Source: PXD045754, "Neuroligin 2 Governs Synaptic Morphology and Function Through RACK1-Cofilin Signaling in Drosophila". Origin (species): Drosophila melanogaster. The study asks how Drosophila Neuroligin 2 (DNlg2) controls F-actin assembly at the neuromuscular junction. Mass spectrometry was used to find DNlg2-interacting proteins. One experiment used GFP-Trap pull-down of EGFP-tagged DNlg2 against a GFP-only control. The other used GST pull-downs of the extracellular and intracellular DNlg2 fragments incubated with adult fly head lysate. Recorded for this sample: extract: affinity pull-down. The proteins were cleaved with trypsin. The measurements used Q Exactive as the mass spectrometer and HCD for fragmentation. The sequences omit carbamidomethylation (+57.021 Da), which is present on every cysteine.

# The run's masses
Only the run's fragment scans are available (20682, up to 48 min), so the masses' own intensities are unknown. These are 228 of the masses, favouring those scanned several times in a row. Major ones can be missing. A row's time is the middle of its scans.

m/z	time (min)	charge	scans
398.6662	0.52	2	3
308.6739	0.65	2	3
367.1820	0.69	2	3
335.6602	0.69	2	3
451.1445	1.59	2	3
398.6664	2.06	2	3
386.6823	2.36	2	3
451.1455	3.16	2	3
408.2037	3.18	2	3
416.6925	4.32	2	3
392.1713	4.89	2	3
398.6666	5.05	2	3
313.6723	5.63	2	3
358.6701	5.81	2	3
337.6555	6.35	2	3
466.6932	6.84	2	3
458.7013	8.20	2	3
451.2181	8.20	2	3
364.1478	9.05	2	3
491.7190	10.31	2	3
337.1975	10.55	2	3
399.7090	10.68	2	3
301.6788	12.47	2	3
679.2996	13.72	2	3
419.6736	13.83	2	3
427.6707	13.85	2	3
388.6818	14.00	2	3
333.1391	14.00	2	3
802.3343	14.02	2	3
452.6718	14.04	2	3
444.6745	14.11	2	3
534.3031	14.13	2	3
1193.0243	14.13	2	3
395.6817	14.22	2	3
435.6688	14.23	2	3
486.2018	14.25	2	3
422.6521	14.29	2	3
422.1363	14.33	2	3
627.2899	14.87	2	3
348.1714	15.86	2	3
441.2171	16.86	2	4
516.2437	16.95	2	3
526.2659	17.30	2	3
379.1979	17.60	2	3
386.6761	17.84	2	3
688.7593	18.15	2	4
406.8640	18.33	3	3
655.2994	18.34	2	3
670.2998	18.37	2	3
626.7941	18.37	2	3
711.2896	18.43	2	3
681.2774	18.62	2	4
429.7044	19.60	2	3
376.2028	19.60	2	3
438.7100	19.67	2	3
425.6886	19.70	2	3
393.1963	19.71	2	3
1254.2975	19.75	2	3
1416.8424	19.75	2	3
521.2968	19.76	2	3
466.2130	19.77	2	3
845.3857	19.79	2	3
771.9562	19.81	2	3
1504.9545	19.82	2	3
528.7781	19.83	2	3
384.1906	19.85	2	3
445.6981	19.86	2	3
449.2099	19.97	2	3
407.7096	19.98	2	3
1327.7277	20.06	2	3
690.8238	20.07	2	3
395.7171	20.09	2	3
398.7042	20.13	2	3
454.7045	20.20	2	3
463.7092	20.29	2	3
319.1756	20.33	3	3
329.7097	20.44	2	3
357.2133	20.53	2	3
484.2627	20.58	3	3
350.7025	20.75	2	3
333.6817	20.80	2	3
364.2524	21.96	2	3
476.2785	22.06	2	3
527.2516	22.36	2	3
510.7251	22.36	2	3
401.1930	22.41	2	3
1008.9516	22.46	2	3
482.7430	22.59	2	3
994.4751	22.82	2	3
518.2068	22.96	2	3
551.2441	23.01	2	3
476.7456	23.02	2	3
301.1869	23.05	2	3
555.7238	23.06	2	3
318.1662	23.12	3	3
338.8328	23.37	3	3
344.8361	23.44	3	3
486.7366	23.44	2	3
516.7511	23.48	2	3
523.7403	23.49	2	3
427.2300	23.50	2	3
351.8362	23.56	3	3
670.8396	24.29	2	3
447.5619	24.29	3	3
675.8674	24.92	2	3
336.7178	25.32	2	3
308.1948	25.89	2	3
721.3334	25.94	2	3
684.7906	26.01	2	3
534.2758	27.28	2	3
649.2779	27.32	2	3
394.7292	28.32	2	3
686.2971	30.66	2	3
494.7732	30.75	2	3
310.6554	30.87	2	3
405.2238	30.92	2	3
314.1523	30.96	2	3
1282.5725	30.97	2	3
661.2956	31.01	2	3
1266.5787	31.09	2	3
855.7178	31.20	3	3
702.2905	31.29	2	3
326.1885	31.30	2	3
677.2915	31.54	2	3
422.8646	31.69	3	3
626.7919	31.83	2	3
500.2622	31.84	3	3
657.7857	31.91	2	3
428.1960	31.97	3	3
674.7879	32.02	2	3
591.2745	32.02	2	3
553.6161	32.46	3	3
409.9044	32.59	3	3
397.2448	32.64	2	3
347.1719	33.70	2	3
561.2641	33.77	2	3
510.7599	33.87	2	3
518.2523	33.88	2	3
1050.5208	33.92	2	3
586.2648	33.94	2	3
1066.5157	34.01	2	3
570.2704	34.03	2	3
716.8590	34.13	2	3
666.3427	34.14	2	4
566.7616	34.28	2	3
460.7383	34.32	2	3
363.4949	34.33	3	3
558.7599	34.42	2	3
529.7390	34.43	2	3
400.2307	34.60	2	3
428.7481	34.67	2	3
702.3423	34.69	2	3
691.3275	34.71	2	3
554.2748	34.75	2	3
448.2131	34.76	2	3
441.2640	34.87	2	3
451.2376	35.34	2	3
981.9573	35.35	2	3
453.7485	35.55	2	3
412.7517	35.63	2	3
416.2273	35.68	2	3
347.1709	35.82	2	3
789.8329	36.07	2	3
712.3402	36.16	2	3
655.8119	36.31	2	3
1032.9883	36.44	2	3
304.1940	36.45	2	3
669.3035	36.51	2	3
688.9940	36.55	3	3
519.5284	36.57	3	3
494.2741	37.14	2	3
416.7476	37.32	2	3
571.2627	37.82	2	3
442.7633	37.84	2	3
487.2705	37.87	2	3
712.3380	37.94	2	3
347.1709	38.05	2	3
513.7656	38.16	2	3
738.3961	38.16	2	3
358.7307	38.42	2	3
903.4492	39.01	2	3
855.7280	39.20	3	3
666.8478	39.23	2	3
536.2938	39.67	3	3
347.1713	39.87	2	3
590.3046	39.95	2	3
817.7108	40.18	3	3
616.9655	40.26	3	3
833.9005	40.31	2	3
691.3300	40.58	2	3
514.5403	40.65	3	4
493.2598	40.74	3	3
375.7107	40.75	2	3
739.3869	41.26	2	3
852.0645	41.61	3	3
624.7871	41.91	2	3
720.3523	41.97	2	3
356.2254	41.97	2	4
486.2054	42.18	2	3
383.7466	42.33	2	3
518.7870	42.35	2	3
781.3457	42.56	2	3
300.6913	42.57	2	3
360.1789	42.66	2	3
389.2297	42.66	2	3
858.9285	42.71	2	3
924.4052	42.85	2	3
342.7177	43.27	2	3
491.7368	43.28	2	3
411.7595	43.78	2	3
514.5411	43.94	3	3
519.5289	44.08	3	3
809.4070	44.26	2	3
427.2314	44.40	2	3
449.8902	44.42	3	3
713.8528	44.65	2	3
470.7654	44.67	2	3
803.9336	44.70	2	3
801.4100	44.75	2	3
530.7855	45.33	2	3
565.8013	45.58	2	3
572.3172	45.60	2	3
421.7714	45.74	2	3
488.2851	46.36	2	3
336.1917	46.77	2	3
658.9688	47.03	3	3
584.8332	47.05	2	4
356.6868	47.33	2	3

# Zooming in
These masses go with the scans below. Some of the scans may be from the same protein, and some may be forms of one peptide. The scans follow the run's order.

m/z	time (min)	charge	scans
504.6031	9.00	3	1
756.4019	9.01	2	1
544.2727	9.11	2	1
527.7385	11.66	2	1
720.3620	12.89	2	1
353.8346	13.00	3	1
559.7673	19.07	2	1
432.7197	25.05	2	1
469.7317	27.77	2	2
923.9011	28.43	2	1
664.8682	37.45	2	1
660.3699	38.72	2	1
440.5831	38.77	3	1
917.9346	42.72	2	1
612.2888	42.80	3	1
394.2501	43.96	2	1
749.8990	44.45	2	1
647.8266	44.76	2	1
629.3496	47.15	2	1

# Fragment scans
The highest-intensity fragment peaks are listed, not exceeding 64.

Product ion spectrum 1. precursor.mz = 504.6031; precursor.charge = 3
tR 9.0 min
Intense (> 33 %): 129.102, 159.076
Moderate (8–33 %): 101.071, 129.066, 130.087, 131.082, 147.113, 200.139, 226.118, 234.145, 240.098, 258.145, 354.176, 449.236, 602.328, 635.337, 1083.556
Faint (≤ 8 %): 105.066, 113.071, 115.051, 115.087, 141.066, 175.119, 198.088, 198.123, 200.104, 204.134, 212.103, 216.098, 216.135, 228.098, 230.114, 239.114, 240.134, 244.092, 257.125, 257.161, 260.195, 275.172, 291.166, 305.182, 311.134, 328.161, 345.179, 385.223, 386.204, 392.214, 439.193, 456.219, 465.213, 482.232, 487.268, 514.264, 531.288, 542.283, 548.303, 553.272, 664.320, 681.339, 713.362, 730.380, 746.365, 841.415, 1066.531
Identified fragments: y(1) at 147.113 | y(2) at 275.172 | y(4) at 531.288 | y(5) at 602.328 | y(6) at 730.380 | y(9) at 1083.556 | y(9)++ at 542.283 | b(2) at 159.076 | b(3) at 230.114 | y(1)-H2O at 129.102 | y(1)-NH3 at 130.087 | y(2)-H2O at 257.161 | y(2)-NH3 at 258.145 | y(3)-H2O at 385.223 | y(3)-NH3 at 386.204 | y(4)-NH3 at 514.264 | y(6)-NH3 at 713.362 | y(7)-NH3 at 841.415 | y(9)-NH3 at 1066.531 | b(2)-H2O at 141.066 | b(3)-H2O at 212.103 | a(2) at 131.082 | internal GAA at 200.104 | internal QQA at 328.161 | internal PQQ at 354.176 | internal QQQA at 456.219 | internal PQQQA at 553.272 | immonium Q at 101.071
ID: TGAAKPQQQAQQQK [confident]
Source protein: Elongation factor 1-gamma (eEF1gamma, Q9NJH0)

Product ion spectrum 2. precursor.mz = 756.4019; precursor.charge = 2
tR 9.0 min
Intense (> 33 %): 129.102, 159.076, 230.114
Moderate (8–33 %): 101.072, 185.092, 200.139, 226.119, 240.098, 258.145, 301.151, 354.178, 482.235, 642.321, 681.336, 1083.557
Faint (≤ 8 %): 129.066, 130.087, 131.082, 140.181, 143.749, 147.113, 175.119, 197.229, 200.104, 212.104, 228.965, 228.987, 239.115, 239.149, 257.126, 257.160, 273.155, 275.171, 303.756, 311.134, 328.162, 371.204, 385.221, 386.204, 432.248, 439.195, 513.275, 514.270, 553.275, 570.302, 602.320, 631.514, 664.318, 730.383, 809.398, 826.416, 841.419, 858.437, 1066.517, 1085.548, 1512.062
Same neutral mass as scan 1, in a different charge state and at about the same time. Shared peaks include scan 1's b(2), b(3), y(1), y(2), y(5), y(6) and y(9).
Identified fragments: y(1) at 147.113 | y(2) at 275.171 | y(5) at 602.320 | y(6) at 730.383 | y(7) at 858.437 | y(9) at 1083.557 | b(2) at 159.076 | b(3) at 230.114 | b(4) at 301.151 | y(1)-H2O at 129.102 | y(1)-NH3 at 130.087 | y(2)-H2O at 257.160 | y(2)-NH3 at 258.145 | y(3)-H2O at 385.221 | y(3)-NH3 at 386.204 | y(4)-H2O at 513.275 | y(7)-NH3 at 841.419 | y(9)-NH3 at 1066.517 | b(3)-H2O at 212.104 | a(2) at 131.082 | a(4) at 273.155 | internal GAA at 200.104 | internal QQA at 328.162 | internal PQQ at 354.178 | internal PQQQ at 482.235 | internal PQQQA at 553.275 | internal PQQQAQ at 681.336 | immonium Q at 101.072
ID: TGAAKPQQQAQQQK [confident]
Source protein: Elongation factor 1-gamma (eEF1gamma, Q9NJH0)

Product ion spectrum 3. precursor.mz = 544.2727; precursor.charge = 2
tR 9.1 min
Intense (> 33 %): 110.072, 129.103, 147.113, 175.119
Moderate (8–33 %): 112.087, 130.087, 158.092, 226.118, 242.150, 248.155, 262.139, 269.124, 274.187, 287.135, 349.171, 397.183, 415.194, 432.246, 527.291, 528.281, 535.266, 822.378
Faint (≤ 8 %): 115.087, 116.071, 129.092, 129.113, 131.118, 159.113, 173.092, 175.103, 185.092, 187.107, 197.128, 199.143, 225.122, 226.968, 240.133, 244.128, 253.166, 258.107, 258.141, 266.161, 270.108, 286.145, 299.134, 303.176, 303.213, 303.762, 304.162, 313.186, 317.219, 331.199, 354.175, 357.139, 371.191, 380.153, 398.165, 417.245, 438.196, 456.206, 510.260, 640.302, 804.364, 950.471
Identified fragments: y(1) at 147.113 | y(2) at 262.139 | y(3) at 349.171 | y(5) at 535.266 | y(7)++ at 354.175 | y(8) at 822.378 | y(9) at 950.471 | b(2) at 266.161 | b(6) at 640.302 | y(1)-H2O at 129.103 | y(1)-NH3 at 130.087 | y(2)-H2O at 244.128 | y(8)-H2O at 804.364 | b(2)-H2O at 248.155 | internal ASV-H2O at 240.133 | internal ASV at 258.141 | immonium H at 110.072
ID: HKDTASVSDK [confident]
Source protein: MICOS complex subunit Mic60 (Mitofilin, P91928)

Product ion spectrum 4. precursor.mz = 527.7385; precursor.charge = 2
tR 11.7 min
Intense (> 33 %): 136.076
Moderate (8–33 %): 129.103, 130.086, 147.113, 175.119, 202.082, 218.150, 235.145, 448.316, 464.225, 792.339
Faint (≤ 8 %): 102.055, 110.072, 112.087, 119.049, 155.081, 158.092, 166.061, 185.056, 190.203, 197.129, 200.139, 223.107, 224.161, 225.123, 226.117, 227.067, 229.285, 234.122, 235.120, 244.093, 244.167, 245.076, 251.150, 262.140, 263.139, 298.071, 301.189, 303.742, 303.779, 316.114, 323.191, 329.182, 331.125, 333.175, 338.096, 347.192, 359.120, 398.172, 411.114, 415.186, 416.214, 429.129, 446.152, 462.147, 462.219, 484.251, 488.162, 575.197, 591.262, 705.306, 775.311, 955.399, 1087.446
Identified fragments: y(1) at 147.113 | y(2) at 218.150 | y(3) at 347.192 | y(4) at 462.219 | y(5) at 591.262 | y(6) at 705.306 | y(7) at 792.339 | y(8) at 955.399 | b(2) at 263.139 | y(1)-H2O at 129.103 | y(1)-NH3 at 130.086 | y(2)-H2O at 200.139 | y(3)-H2O at 329.182 | y(7)-NH3 at 775.311 | a(2) at 235.145 | internal SN at 202.082 | internal ED-H2O at 227.067 | internal NE at 244.093 | internal ED at 245.076 | internal DEA at 316.114 | internal SNE at 331.125 | internal NED at 359.120 | internal SNED at 446.152 | internal NEDE at 488.162 | immonium E at 102.055 | immonium Y at 136.076
ID: VYSNEDEAK [confident]
Source protein: Elongation factor 1-gamma (eEF1gamma, Q9NJH0)

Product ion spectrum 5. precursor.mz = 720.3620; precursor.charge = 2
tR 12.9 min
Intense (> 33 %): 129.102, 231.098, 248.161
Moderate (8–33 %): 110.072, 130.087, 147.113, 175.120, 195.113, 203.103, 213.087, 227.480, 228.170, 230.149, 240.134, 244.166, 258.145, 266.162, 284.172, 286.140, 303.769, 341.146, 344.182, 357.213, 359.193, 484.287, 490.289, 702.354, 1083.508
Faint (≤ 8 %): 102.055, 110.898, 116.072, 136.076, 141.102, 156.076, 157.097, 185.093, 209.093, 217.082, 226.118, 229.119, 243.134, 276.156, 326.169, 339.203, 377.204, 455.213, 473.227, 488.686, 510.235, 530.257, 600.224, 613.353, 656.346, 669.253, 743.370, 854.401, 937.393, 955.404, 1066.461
Identified fragments: y(1) at 147.113 | y(2) at 284.172 | y(4) at 484.287 | y(7) at 743.370 | y(10) at 1083.508 | b(2) at 228.170 | b(3) at 357.213 | y(1)-H2O at 129.102 | y(1)-NH3 at 130.087 | y(2)-H2O at 266.162 | y(8)-NH3 at 854.401 | b(3)-H2O at 339.203 | internal PDQ at 341.146 | internal PDQSGD at 600.224 | immonium E at 102.055 | immonium H at 110.072
ID: VKEPDQSGDSIHK [fairly confident]
Source protein: IP10809p (CG15531, Q4V4B1)

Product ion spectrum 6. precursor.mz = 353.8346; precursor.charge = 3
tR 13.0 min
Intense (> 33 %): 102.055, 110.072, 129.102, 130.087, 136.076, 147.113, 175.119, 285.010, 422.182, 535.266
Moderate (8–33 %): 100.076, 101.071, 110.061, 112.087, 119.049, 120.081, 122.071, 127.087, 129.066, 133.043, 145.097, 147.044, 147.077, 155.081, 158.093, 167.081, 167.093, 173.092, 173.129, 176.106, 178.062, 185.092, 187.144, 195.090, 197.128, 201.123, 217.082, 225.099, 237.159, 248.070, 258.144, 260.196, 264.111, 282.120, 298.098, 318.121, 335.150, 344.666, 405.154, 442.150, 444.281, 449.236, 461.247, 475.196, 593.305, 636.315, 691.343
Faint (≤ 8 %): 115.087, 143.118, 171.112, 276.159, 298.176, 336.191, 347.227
Identified fragments: y(1) at 147.113 | y(2) at 260.196 | y(3) at 347.227 | y(4) at 444.281 | y(6) at 691.343 | y(1)-H2O at 129.102 | y(1)-NH3 at 130.087 | a(2) at 147.077 | internal SGH-H2O at 264.111 | internal SGH at 282.120 | internal PSL at 298.176 | internal SGHC at 442.150 | immonium H at 110.072 | immonium C(cam) at 133.043
ID: SSGHCSPSLK [confident]
Source protein: Drosomycin 5 (B0LUZ3)

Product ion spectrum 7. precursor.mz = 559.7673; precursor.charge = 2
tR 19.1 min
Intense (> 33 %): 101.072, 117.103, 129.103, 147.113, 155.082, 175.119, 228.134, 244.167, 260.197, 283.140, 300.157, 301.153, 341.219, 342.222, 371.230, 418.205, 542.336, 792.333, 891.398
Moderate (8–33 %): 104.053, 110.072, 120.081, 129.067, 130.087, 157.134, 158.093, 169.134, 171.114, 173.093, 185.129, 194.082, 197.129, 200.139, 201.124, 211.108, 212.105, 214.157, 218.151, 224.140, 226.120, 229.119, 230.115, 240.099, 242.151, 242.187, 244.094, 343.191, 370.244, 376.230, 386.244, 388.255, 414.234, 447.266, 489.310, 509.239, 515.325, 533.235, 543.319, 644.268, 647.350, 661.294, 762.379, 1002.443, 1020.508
Identified fragments: y(1) at 175.119 | y(3) at 418.205 | y(4) at 533.235 | y(5) at 661.294 | y(6) at 792.333 | y(7) at 891.398 | b(2) at 228.134 | y(1)-NH3 at 158.093 | y(5)-NH3 at 644.268 | y(8)-NH3 at 1002.443 | b(2)-NH3 at 211.108 | a(2) at 200.139 | immonium Q at 101.072 | immonium M at 104.053
ID: VQVMQDQDR [confident]
Source protein: EG:EG0003.2 protein (Fbgn0014870;psi protein) (Psi, O96828)

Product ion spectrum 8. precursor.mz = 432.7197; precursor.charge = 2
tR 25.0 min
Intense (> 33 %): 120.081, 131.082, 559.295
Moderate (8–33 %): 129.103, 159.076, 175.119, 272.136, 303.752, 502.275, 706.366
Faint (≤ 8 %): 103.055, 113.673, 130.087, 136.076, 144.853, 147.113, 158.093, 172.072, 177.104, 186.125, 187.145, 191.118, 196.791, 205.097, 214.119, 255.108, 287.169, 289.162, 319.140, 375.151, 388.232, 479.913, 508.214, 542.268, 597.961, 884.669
Identified fragments: y(1) at 175.119 | y(2) at 289.162 | y(3) at 388.232 | y(4) at 502.275 | y(5) at 559.295 | y(6) at 706.366 | b(2) at 159.076 | y(1)-NH3 at 158.093 | y(2)-NH3 at 272.136 | y(5)-NH3 at 542.268 | a(2) at 131.082 | internal GN at 172.072 | internal FG-CO at 177.104 | internal NV-CO at 186.125 | internal FG at 205.097 | internal NV at 214.119 | internal FGN at 319.140 | immonium F at 120.081
ID: SAFGNVNR [confident]
Source protein: Elongation factor 1-gamma (eEF1gamma, Q9NJH0)

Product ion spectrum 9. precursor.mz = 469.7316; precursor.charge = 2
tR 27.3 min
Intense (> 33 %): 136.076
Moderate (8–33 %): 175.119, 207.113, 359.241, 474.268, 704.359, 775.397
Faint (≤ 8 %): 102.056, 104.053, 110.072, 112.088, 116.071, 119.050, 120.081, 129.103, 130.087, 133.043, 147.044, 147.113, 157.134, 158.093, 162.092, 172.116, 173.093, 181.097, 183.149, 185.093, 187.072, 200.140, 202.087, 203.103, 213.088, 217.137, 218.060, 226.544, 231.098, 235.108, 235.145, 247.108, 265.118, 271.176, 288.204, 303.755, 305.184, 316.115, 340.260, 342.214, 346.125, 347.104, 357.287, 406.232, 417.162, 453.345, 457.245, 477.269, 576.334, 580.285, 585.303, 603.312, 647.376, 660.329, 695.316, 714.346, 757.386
Identified fragments: y(1) at 175.119 | y(2) at 288.204 | y(3) at 359.241 | y(4) at 474.268 | y(5) at 603.312 | y(6) at 704.359 | y(7) at 775.397 | b(2) at 235.108 | y(1)-NH3 at 158.093 | y(2)-NH3 at 271.176 | y(3)-NH3 at 342.214 | y(4)-NH3 at 457.245 | y(5)-H2O at 585.303 | y(7)-H2O at 757.386 | a(2) at 207.113 | internal AT at 173.093 | internal DA at 187.072 | internal TE-CO at 203.103 | internal TE-H2O at 213.088 | internal TE at 231.098 | internal EDA at 316.115 | internal TED at 346.125 | internal ATED at 417.162 | immonium E at 102.056 | immonium R-NH3 at 112.088 | immonium Y at 136.076
ID: YATEDALR [confident]
Source protein: Ubiquitin-conjugating enzyme E2 H (UbcE2H, Q7JW03)

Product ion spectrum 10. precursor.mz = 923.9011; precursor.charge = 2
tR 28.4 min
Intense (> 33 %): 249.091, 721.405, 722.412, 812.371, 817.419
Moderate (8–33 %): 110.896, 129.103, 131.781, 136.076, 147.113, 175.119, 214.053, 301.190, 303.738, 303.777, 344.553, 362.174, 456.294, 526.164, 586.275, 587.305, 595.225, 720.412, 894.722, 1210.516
Identified fragments: y(1) at 147.113 | y(5) at 586.275 | y(7) at 812.371 | y(11) at 1210.516 | b(2) at 249.091 | b(3) at 362.174 | y(1)-H2O at 129.103 | internal PECHA at 595.225
ID: TM(ox)LTSSPGEDPECHAAK [fairly confident]
Source protein: GH01576p (msk, Q86NK4)

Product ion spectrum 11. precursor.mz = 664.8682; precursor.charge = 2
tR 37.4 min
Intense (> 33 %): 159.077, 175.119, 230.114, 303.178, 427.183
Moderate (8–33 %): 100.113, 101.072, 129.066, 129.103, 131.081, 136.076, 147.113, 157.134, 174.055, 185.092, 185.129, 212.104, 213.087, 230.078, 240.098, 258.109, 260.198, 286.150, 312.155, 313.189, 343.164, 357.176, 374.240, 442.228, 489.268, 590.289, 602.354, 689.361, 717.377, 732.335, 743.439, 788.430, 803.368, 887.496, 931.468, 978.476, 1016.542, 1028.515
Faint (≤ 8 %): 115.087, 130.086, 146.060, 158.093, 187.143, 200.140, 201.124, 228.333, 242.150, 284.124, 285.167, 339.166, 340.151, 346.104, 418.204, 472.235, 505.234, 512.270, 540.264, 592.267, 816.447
Identified fragments: y(1) at 175.119 | y(2) at 303.178 | y(3) at 418.204 | y(5) at 590.289 | y(6) at 689.361 | y(7) at 788.430 | y(8) at 887.496 | y(9) at 1016.542 | b(2) at 185.129 | b(3) at 313.189 | b(4) at 442.228 | y(1)-NH3 at 158.093 | y(2)-H2O at 285.167 | y(2)-NH3 at 286.150 | a(2) at 157.134 | internal QEV-H2O at 339.166 | internal QEV at 357.176 | immonium Q at 101.072
ID: ALQEVVVTADQR [fairly confident]
Source protein: GH01576p (msk, Q86NK4)

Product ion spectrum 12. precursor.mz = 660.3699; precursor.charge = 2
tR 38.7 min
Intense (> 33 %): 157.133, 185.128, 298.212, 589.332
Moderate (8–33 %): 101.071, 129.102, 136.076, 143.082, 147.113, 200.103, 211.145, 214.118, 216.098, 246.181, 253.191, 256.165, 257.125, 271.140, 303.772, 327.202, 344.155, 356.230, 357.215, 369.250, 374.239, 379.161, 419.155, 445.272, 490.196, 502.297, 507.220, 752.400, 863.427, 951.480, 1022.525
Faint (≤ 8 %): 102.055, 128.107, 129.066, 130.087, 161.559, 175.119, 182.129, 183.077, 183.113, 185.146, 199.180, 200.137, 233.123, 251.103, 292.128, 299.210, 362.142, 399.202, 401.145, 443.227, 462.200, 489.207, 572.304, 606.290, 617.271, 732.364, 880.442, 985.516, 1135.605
Identified fragments: y(1) at 147.113 | y(2) at 246.181 | y(3) at 374.239 | y(4) at 445.272 | y(5) at 502.297 | y(6) at 589.332 | y(7) at 752.400 | y(8) at 880.442 | y(9) at 951.480 | y(10) at 1022.525 | y(11) at 1135.605 | b(2) at 185.128 | b(3) at 298.212 | b(4) at 369.250 | y(1)-H2O at 129.102 | y(1)-NH3 at 130.087 | y(3)-H2O at 356.230 | y(3)-NH3 at 357.215 | y(6)-NH3 at 572.304 | y(8)-NH3 at 863.427 | a(2) at 157.133 | internal GA at 129.066 | internal AA at 143.082 | internal AQ at 200.103 | internal SGA at 216.098 | internal YS at 251.103 | internal IAA at 256.165 | internal GAQ at 257.125 | internal AAQ at 271.140 | internal QY at 292.128 | internal SGAQ at 344.155 | internal QYS at 379.161 | immonium Q at 101.071 | immonium Y at 136.076
ID: ALIAAQYSGAQVK [confident]
Source protein: Elongation factor 1-gamma (eEF1gamma, Q9NJH0)

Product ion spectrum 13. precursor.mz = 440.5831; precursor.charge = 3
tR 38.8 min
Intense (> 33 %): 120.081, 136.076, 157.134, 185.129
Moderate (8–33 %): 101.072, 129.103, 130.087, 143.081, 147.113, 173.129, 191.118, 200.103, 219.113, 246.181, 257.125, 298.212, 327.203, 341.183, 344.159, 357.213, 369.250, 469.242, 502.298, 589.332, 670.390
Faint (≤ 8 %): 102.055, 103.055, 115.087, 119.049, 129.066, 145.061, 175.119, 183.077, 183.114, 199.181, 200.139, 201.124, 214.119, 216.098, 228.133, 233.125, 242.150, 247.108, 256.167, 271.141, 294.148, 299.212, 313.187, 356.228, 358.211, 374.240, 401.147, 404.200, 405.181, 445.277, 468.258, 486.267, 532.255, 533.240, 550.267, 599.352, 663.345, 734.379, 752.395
The same neutral mass as scan 12, in a different charge state and at about the same time. Recurring here: that scan's b(4), y(1), y(2), y(3), y(4), y(5), y(6) and y(7).
Identified fragments: y(1) at 147.113 | y(2) at 246.181 | y(3) at 374.240 | y(4) at 445.277 | y(5) at 502.298 | y(6) at 589.332 | y(7) at 752.395 | b(2) at 185.129 | b(3) at 298.212 | b(4) at 369.250 | y(1)-H2O at 129.103 | y(1)-NH3 at 130.087 | y(3)-H2O at 356.228 | y(3)-NH3 at 357.213 | y(7)-H2O at 734.379 | a(2) at 157.134 | internal SGA at 216.098 | internal IAA at 256.167 | internal GAQ at 257.125 | internal AAQ at 271.141 | internal SGAQ at 344.159 | immonium Q at 101.072 | immonium Y at 136.076
ID: ALIAAQYSGAQVK [confident]
Source protein: Elongation factor 1-gamma (eEF1gamma, Q9NJH0)

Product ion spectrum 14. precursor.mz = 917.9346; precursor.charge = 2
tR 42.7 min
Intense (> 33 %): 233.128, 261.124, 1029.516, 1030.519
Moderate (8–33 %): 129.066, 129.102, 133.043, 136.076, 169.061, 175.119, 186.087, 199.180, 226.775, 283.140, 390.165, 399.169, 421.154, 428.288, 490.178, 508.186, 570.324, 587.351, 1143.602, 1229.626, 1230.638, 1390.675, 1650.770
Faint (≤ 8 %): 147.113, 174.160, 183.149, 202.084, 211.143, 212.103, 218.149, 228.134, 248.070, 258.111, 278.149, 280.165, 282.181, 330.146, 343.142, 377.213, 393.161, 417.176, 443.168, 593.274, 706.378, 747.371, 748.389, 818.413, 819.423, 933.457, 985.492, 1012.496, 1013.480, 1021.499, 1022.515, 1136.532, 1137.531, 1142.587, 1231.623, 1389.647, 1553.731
Identified fragments: y(1) at 175.119 | y(3) at 377.213 | y(5) at 587.351 | y(6) at 747.371 | y(7) at 818.413 | y(9) at 1029.516 | y(10) at 1142.587 | y(11) at 1229.626 | y(12) at 1389.647 | b(2) at 186.087 | b(3) at 283.140 | y(5)-NH3 at 570.324 | y(9)-NH3 at 1012.496 | b(2)-NH3 at 169.061 | internal PYC at 421.154 | internal PNAC at 443.168 | internal PYCS at 508.186 | immonium C(cam) at 133.043 | immonium Y at 136.076 | y(7) 13C at 819.423
ID: GQPYCSLPNACPLTTR [confident]
Source protein: LP19581p (verm-RE, F0JAQ2)

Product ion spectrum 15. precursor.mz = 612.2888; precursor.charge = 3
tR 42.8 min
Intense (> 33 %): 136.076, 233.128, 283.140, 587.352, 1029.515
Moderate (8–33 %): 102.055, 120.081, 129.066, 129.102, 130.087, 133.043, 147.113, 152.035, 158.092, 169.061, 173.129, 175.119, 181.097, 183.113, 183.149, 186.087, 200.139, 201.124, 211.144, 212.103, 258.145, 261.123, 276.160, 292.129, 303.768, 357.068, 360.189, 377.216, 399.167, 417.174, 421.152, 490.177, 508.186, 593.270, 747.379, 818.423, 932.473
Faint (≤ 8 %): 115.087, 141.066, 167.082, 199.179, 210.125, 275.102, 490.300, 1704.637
The same neutral mass as scan 14, in a different charge state and at about the same time. Recurring here: scan 14's b(2), b(3), y(1), y(3), y(5), y(6), y(7) and y(9).
Identified fragments: y(1) at 175.119 | y(3) at 377.216 | y(4) at 490.300 | y(5) at 587.352 | y(6) at 747.379 | y(7) at 818.423 | y(8) at 932.473 | y(9) at 1029.515 | b(2) at 186.087 | b(3) at 283.140 | y(3)-NH3 at 360.189 | b(2)-NH3 at 169.061 | a(2) at 158.092 | internal SL-CO at 173.129 | internal SL-H2O at 183.113 | internal LP-CO at 183.149 | internal SL at 201.124 | internal LP at 211.144 | internal PN at 212.103 | internal PY-CO at 233.128 | internal PY at 261.123 | internal PYC at 421.152 | internal PYCS at 508.186 | immonium C(cam) at 133.043 | immonium Y at 136.076
ID: GQPYCSLPNACPLTTR [confident]
Source protein: LP19581p (verm-RE, F0JAQ2)

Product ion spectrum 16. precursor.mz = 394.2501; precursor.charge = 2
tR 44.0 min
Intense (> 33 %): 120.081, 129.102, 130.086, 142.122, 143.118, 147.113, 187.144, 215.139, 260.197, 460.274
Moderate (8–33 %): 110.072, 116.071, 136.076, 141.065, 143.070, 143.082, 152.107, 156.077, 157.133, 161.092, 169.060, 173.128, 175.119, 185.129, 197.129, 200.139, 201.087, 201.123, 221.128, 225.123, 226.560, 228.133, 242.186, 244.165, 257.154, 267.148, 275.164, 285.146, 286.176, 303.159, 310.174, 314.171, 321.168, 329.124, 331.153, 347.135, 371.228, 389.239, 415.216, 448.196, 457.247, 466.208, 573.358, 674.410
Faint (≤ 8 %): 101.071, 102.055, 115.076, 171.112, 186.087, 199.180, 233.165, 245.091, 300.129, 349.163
Identified fragments: y(1) at 147.113 | y(2) at 260.197 | y(3) at 389.239 | y(4) at 460.274 | y(5) at 573.358 | y(6) at 674.410 | b(2) at 215.139 | y(1)-H2O at 129.102 | y(1)-NH3 at 130.086 | y(2)-H2O at 242.186 | y(3)-H2O at 371.228 | b(2)-H2O at 197.129 | a(2) at 187.144 | internal TIA at 286.176 | internal IAE at 314.171 | internal TIAE at 415.216 | immonium E at 102.055
ID: ITIAELK [tentative]; ITLAELK [tentative]
Source protein: MIP22305p (PR72, Q9I7J1)

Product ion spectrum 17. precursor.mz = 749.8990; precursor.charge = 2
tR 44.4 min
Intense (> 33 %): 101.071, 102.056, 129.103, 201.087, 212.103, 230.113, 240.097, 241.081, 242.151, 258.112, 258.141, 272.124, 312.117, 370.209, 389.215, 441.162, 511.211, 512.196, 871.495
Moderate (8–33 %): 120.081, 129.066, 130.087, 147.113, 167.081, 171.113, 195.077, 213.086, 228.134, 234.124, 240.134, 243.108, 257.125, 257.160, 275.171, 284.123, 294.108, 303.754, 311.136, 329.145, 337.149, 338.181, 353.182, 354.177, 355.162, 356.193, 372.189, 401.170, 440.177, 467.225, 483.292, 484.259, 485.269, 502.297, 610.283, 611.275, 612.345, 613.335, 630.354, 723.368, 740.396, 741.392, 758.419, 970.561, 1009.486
Identified fragments: y(1) at 147.113 | y(2) at 275.171 | y(3) at 389.215 | y(4) at 502.297 | y(5) at 630.354 | y(6) at 758.419 | y(7) at 871.495 | y(8) at 970.561 | b(2) at 258.112 | b(3) at 329.145 | b(7) at 741.392 | y(1)-H2O at 129.103 | y(1)-NH3 at 130.087 | y(2)-H2O at 257.160 | y(2)-NH3 at 258.141 | y(3)-NH3 at 372.189 | y(4)-NH3 at 485.269 | y(5)-NH3 at 613.335 | y(11)-H2O++ at 612.345 | b(2)-H2O at 240.097 | b(2)-NH3 at 241.081 | b(3)-H2O at 311.136 | b(3)-NH3 at 312.117 | b(4)-H2O at 440.177 | b(4)-NH3 at 441.162 | b(5)-H2O at 511.211 | b(5)-NH3 at 512.196 | b(6)-H2O at 610.283 | b(6)-NH3 at 611.275 | b(7)-H2O at 723.368 | a(1) at 101.071 | a(2) at 230.113 | internal AV at 171.113 | internal EA at 201.087 | internal LN at 228.134 | internal LQ at 242.151 | internal NQ at 243.108 | internal QQ at 257.125 | internal AEA at 272.124 | internal QLN at 356.193 | internal LQQ at 370.209 | internal EAEA at 401.170 | internal LQQL at 483.292 | immonium E at 102.056
ID: QEAEAVLQQLNQK [confident]
Source protein: Elongation factor 1-gamma (eEF1gamma, Q9NJH0)

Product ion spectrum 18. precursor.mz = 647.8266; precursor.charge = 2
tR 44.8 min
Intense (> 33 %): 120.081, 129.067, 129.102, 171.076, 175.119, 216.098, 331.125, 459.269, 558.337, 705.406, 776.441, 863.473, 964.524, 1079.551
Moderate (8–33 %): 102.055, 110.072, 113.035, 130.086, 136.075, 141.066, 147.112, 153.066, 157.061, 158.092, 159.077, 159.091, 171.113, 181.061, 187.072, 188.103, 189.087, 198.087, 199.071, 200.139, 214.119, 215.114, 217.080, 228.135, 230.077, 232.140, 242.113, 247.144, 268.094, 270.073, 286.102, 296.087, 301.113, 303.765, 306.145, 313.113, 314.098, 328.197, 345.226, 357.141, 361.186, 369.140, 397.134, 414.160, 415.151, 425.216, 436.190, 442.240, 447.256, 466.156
Identified fragments: y(1) at 175.119 | y(2) at 232.140 | y(3) at 345.226 | y(4) at 459.269 | y(5) at 558.337 | y(6) at 705.406 | y(7) at 776.441 | y(8) at 863.473 | y(9) at 964.524 | y(10) at 1079.551 | b(2) at 216.098 | b(3) at 331.125 | y(1)-NH3 at 158.092 | y(2)-NH3 at 215.114 | y(3)-NH3 at 328.197 | y(4)-NH3 at 442.240 | b(2)-H2O at 198.087 | b(2)-NH3 at 199.071 | b(3)-H2O at 313.113 | b(3)-NH3 at 314.098 | b(4)-H2O at 414.160 | b(4)-NH3 at 415.151 | a(2) at 188.103 | internal SA-H2O at 141.066 | internal SA at 159.077 | internal TS-H2O at 171.076 | internal LG at 171.113 | internal TS at 189.087 | internal NL-CO at 200.139 | internal VN at 214.119 | internal DT at 217.080 | internal NL at 228.135 | internal ND at 230.077 | internal FV at 247.144 | internal SAF at 306.145 | internal FVN at 361.186 | immonium F at 120.081
ID: TNDTSAFVNLGR [fairly confident]
Source protein: Large ribosomal subunit protein uL18m (mRpL18, Q9XY36)

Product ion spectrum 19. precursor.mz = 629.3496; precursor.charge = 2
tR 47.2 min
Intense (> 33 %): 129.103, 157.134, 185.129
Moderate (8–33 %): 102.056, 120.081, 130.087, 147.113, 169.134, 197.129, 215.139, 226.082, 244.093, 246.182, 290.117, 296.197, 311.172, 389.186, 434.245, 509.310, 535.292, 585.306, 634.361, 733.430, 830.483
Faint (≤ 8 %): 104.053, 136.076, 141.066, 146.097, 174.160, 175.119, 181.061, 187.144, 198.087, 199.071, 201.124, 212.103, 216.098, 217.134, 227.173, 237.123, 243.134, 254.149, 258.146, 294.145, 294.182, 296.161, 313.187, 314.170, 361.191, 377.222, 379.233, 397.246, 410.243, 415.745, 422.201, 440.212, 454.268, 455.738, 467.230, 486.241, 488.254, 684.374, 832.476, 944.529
Identified fragments: y(1) at 147.113 | y(2) at 246.182 | y(3) at 377.222 | y(4) at 434.245 | y(5) at 535.292 | y(6) at 634.361 | y(7) at 733.430 | y(8) at 830.483 | y(8)++ at 415.745 | y(9) at 944.529 | b(2) at 185.129 | b(3) at 314.170 | y(1)-H2O at 129.103 | y(1)-NH3 at 130.087 | b(3)-H2O at 296.161 | a(2) at 157.134 | internal PV-CO at 169.134 | internal PV at 197.129 | internal VT at 201.124 | internal NP at 212.103 | internal LE-CO at 215.139 | internal EN-CO at 216.098 | internal EN-H2O at 226.082 | internal LE at 243.134 | internal EN at 244.093 | internal VTG at 258.146 | internal TGM at 290.117 | internal PVV at 296.197 | internal NPV at 311.172 | internal VTGM at 389.186 | internal PVVT at 397.246 | internal NPVV at 410.243 | internal ENPV at 440.212 | internal PVVTG at 454.268 | internal PVVTGM at 585.306 | immonium E at 102.056 | immonium M at 104.053
ID: ALENPVVTGMVK [confident]
Source protein: Cold shock domain-containing protein CG9705 (CG9705, Q9VVA0)

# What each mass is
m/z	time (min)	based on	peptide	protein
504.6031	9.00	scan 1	TGAAKPQQQAQQQK	eEF1gamma
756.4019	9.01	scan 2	TGAAKPQQQAQQQK	eEF1gamma
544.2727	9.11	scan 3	HKDTASVSDK	Mitofilin
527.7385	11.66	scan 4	VYSNEDEAK	eEF1gamma
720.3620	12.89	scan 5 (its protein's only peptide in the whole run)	VKEPDQSGDSIHK	IP10809p (Q4V4B1) (rests on one peptide)
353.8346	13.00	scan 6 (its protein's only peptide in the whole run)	SSGHCSPSLK	Drosomycin 5 (B0LUZ3) (rests on one peptide)
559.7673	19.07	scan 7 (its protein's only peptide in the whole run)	VQVMQDQDR	Psi (rests on one peptide)
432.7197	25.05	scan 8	SAFGNVNR	eEF1gamma
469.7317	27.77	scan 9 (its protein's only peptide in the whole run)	YATEDALR	UbcE2H (rests on one peptide)
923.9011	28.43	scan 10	TM(ox)LTSSPGEDPECHAAK	msk
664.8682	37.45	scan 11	ALQEVVVTADQR	msk
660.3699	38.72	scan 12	ALIAAQYSGAQVK	eEF1gamma
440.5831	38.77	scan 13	ALIAAQYSGAQVK	eEF1gamma
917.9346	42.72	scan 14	GQPYCSLPNACPLTTR	verm-RE
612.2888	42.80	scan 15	GQPYCSLPNACPLTTR	verm-RE
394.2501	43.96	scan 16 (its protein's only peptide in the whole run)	ITIAELK (I or L uncertain)	PR72 (rests on one peptide)
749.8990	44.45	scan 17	QEAEAVLQQLNQK	eEF1gamma
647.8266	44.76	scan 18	TNDTSAFVNLGR	mRpL18
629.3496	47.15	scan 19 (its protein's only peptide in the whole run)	ALENPVVTGMVK	CG9705 (rests on one peptide)

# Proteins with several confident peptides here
- Scans 1, 2, 4, 8, 12, 13 and 17: 5 peptides of Elongation factor 1-gamma (eEF1gamma, Q9NJH0). These scans cover residues 18-30, 129-141, 178-185, 224-237 and 292-300 of its 431 residues.
- Scans 10 and 11: 2 peptides of GH01576p (msk, Q86NK4). These scans cover residues 723-739 and 1008-1019 of its 1049 residues.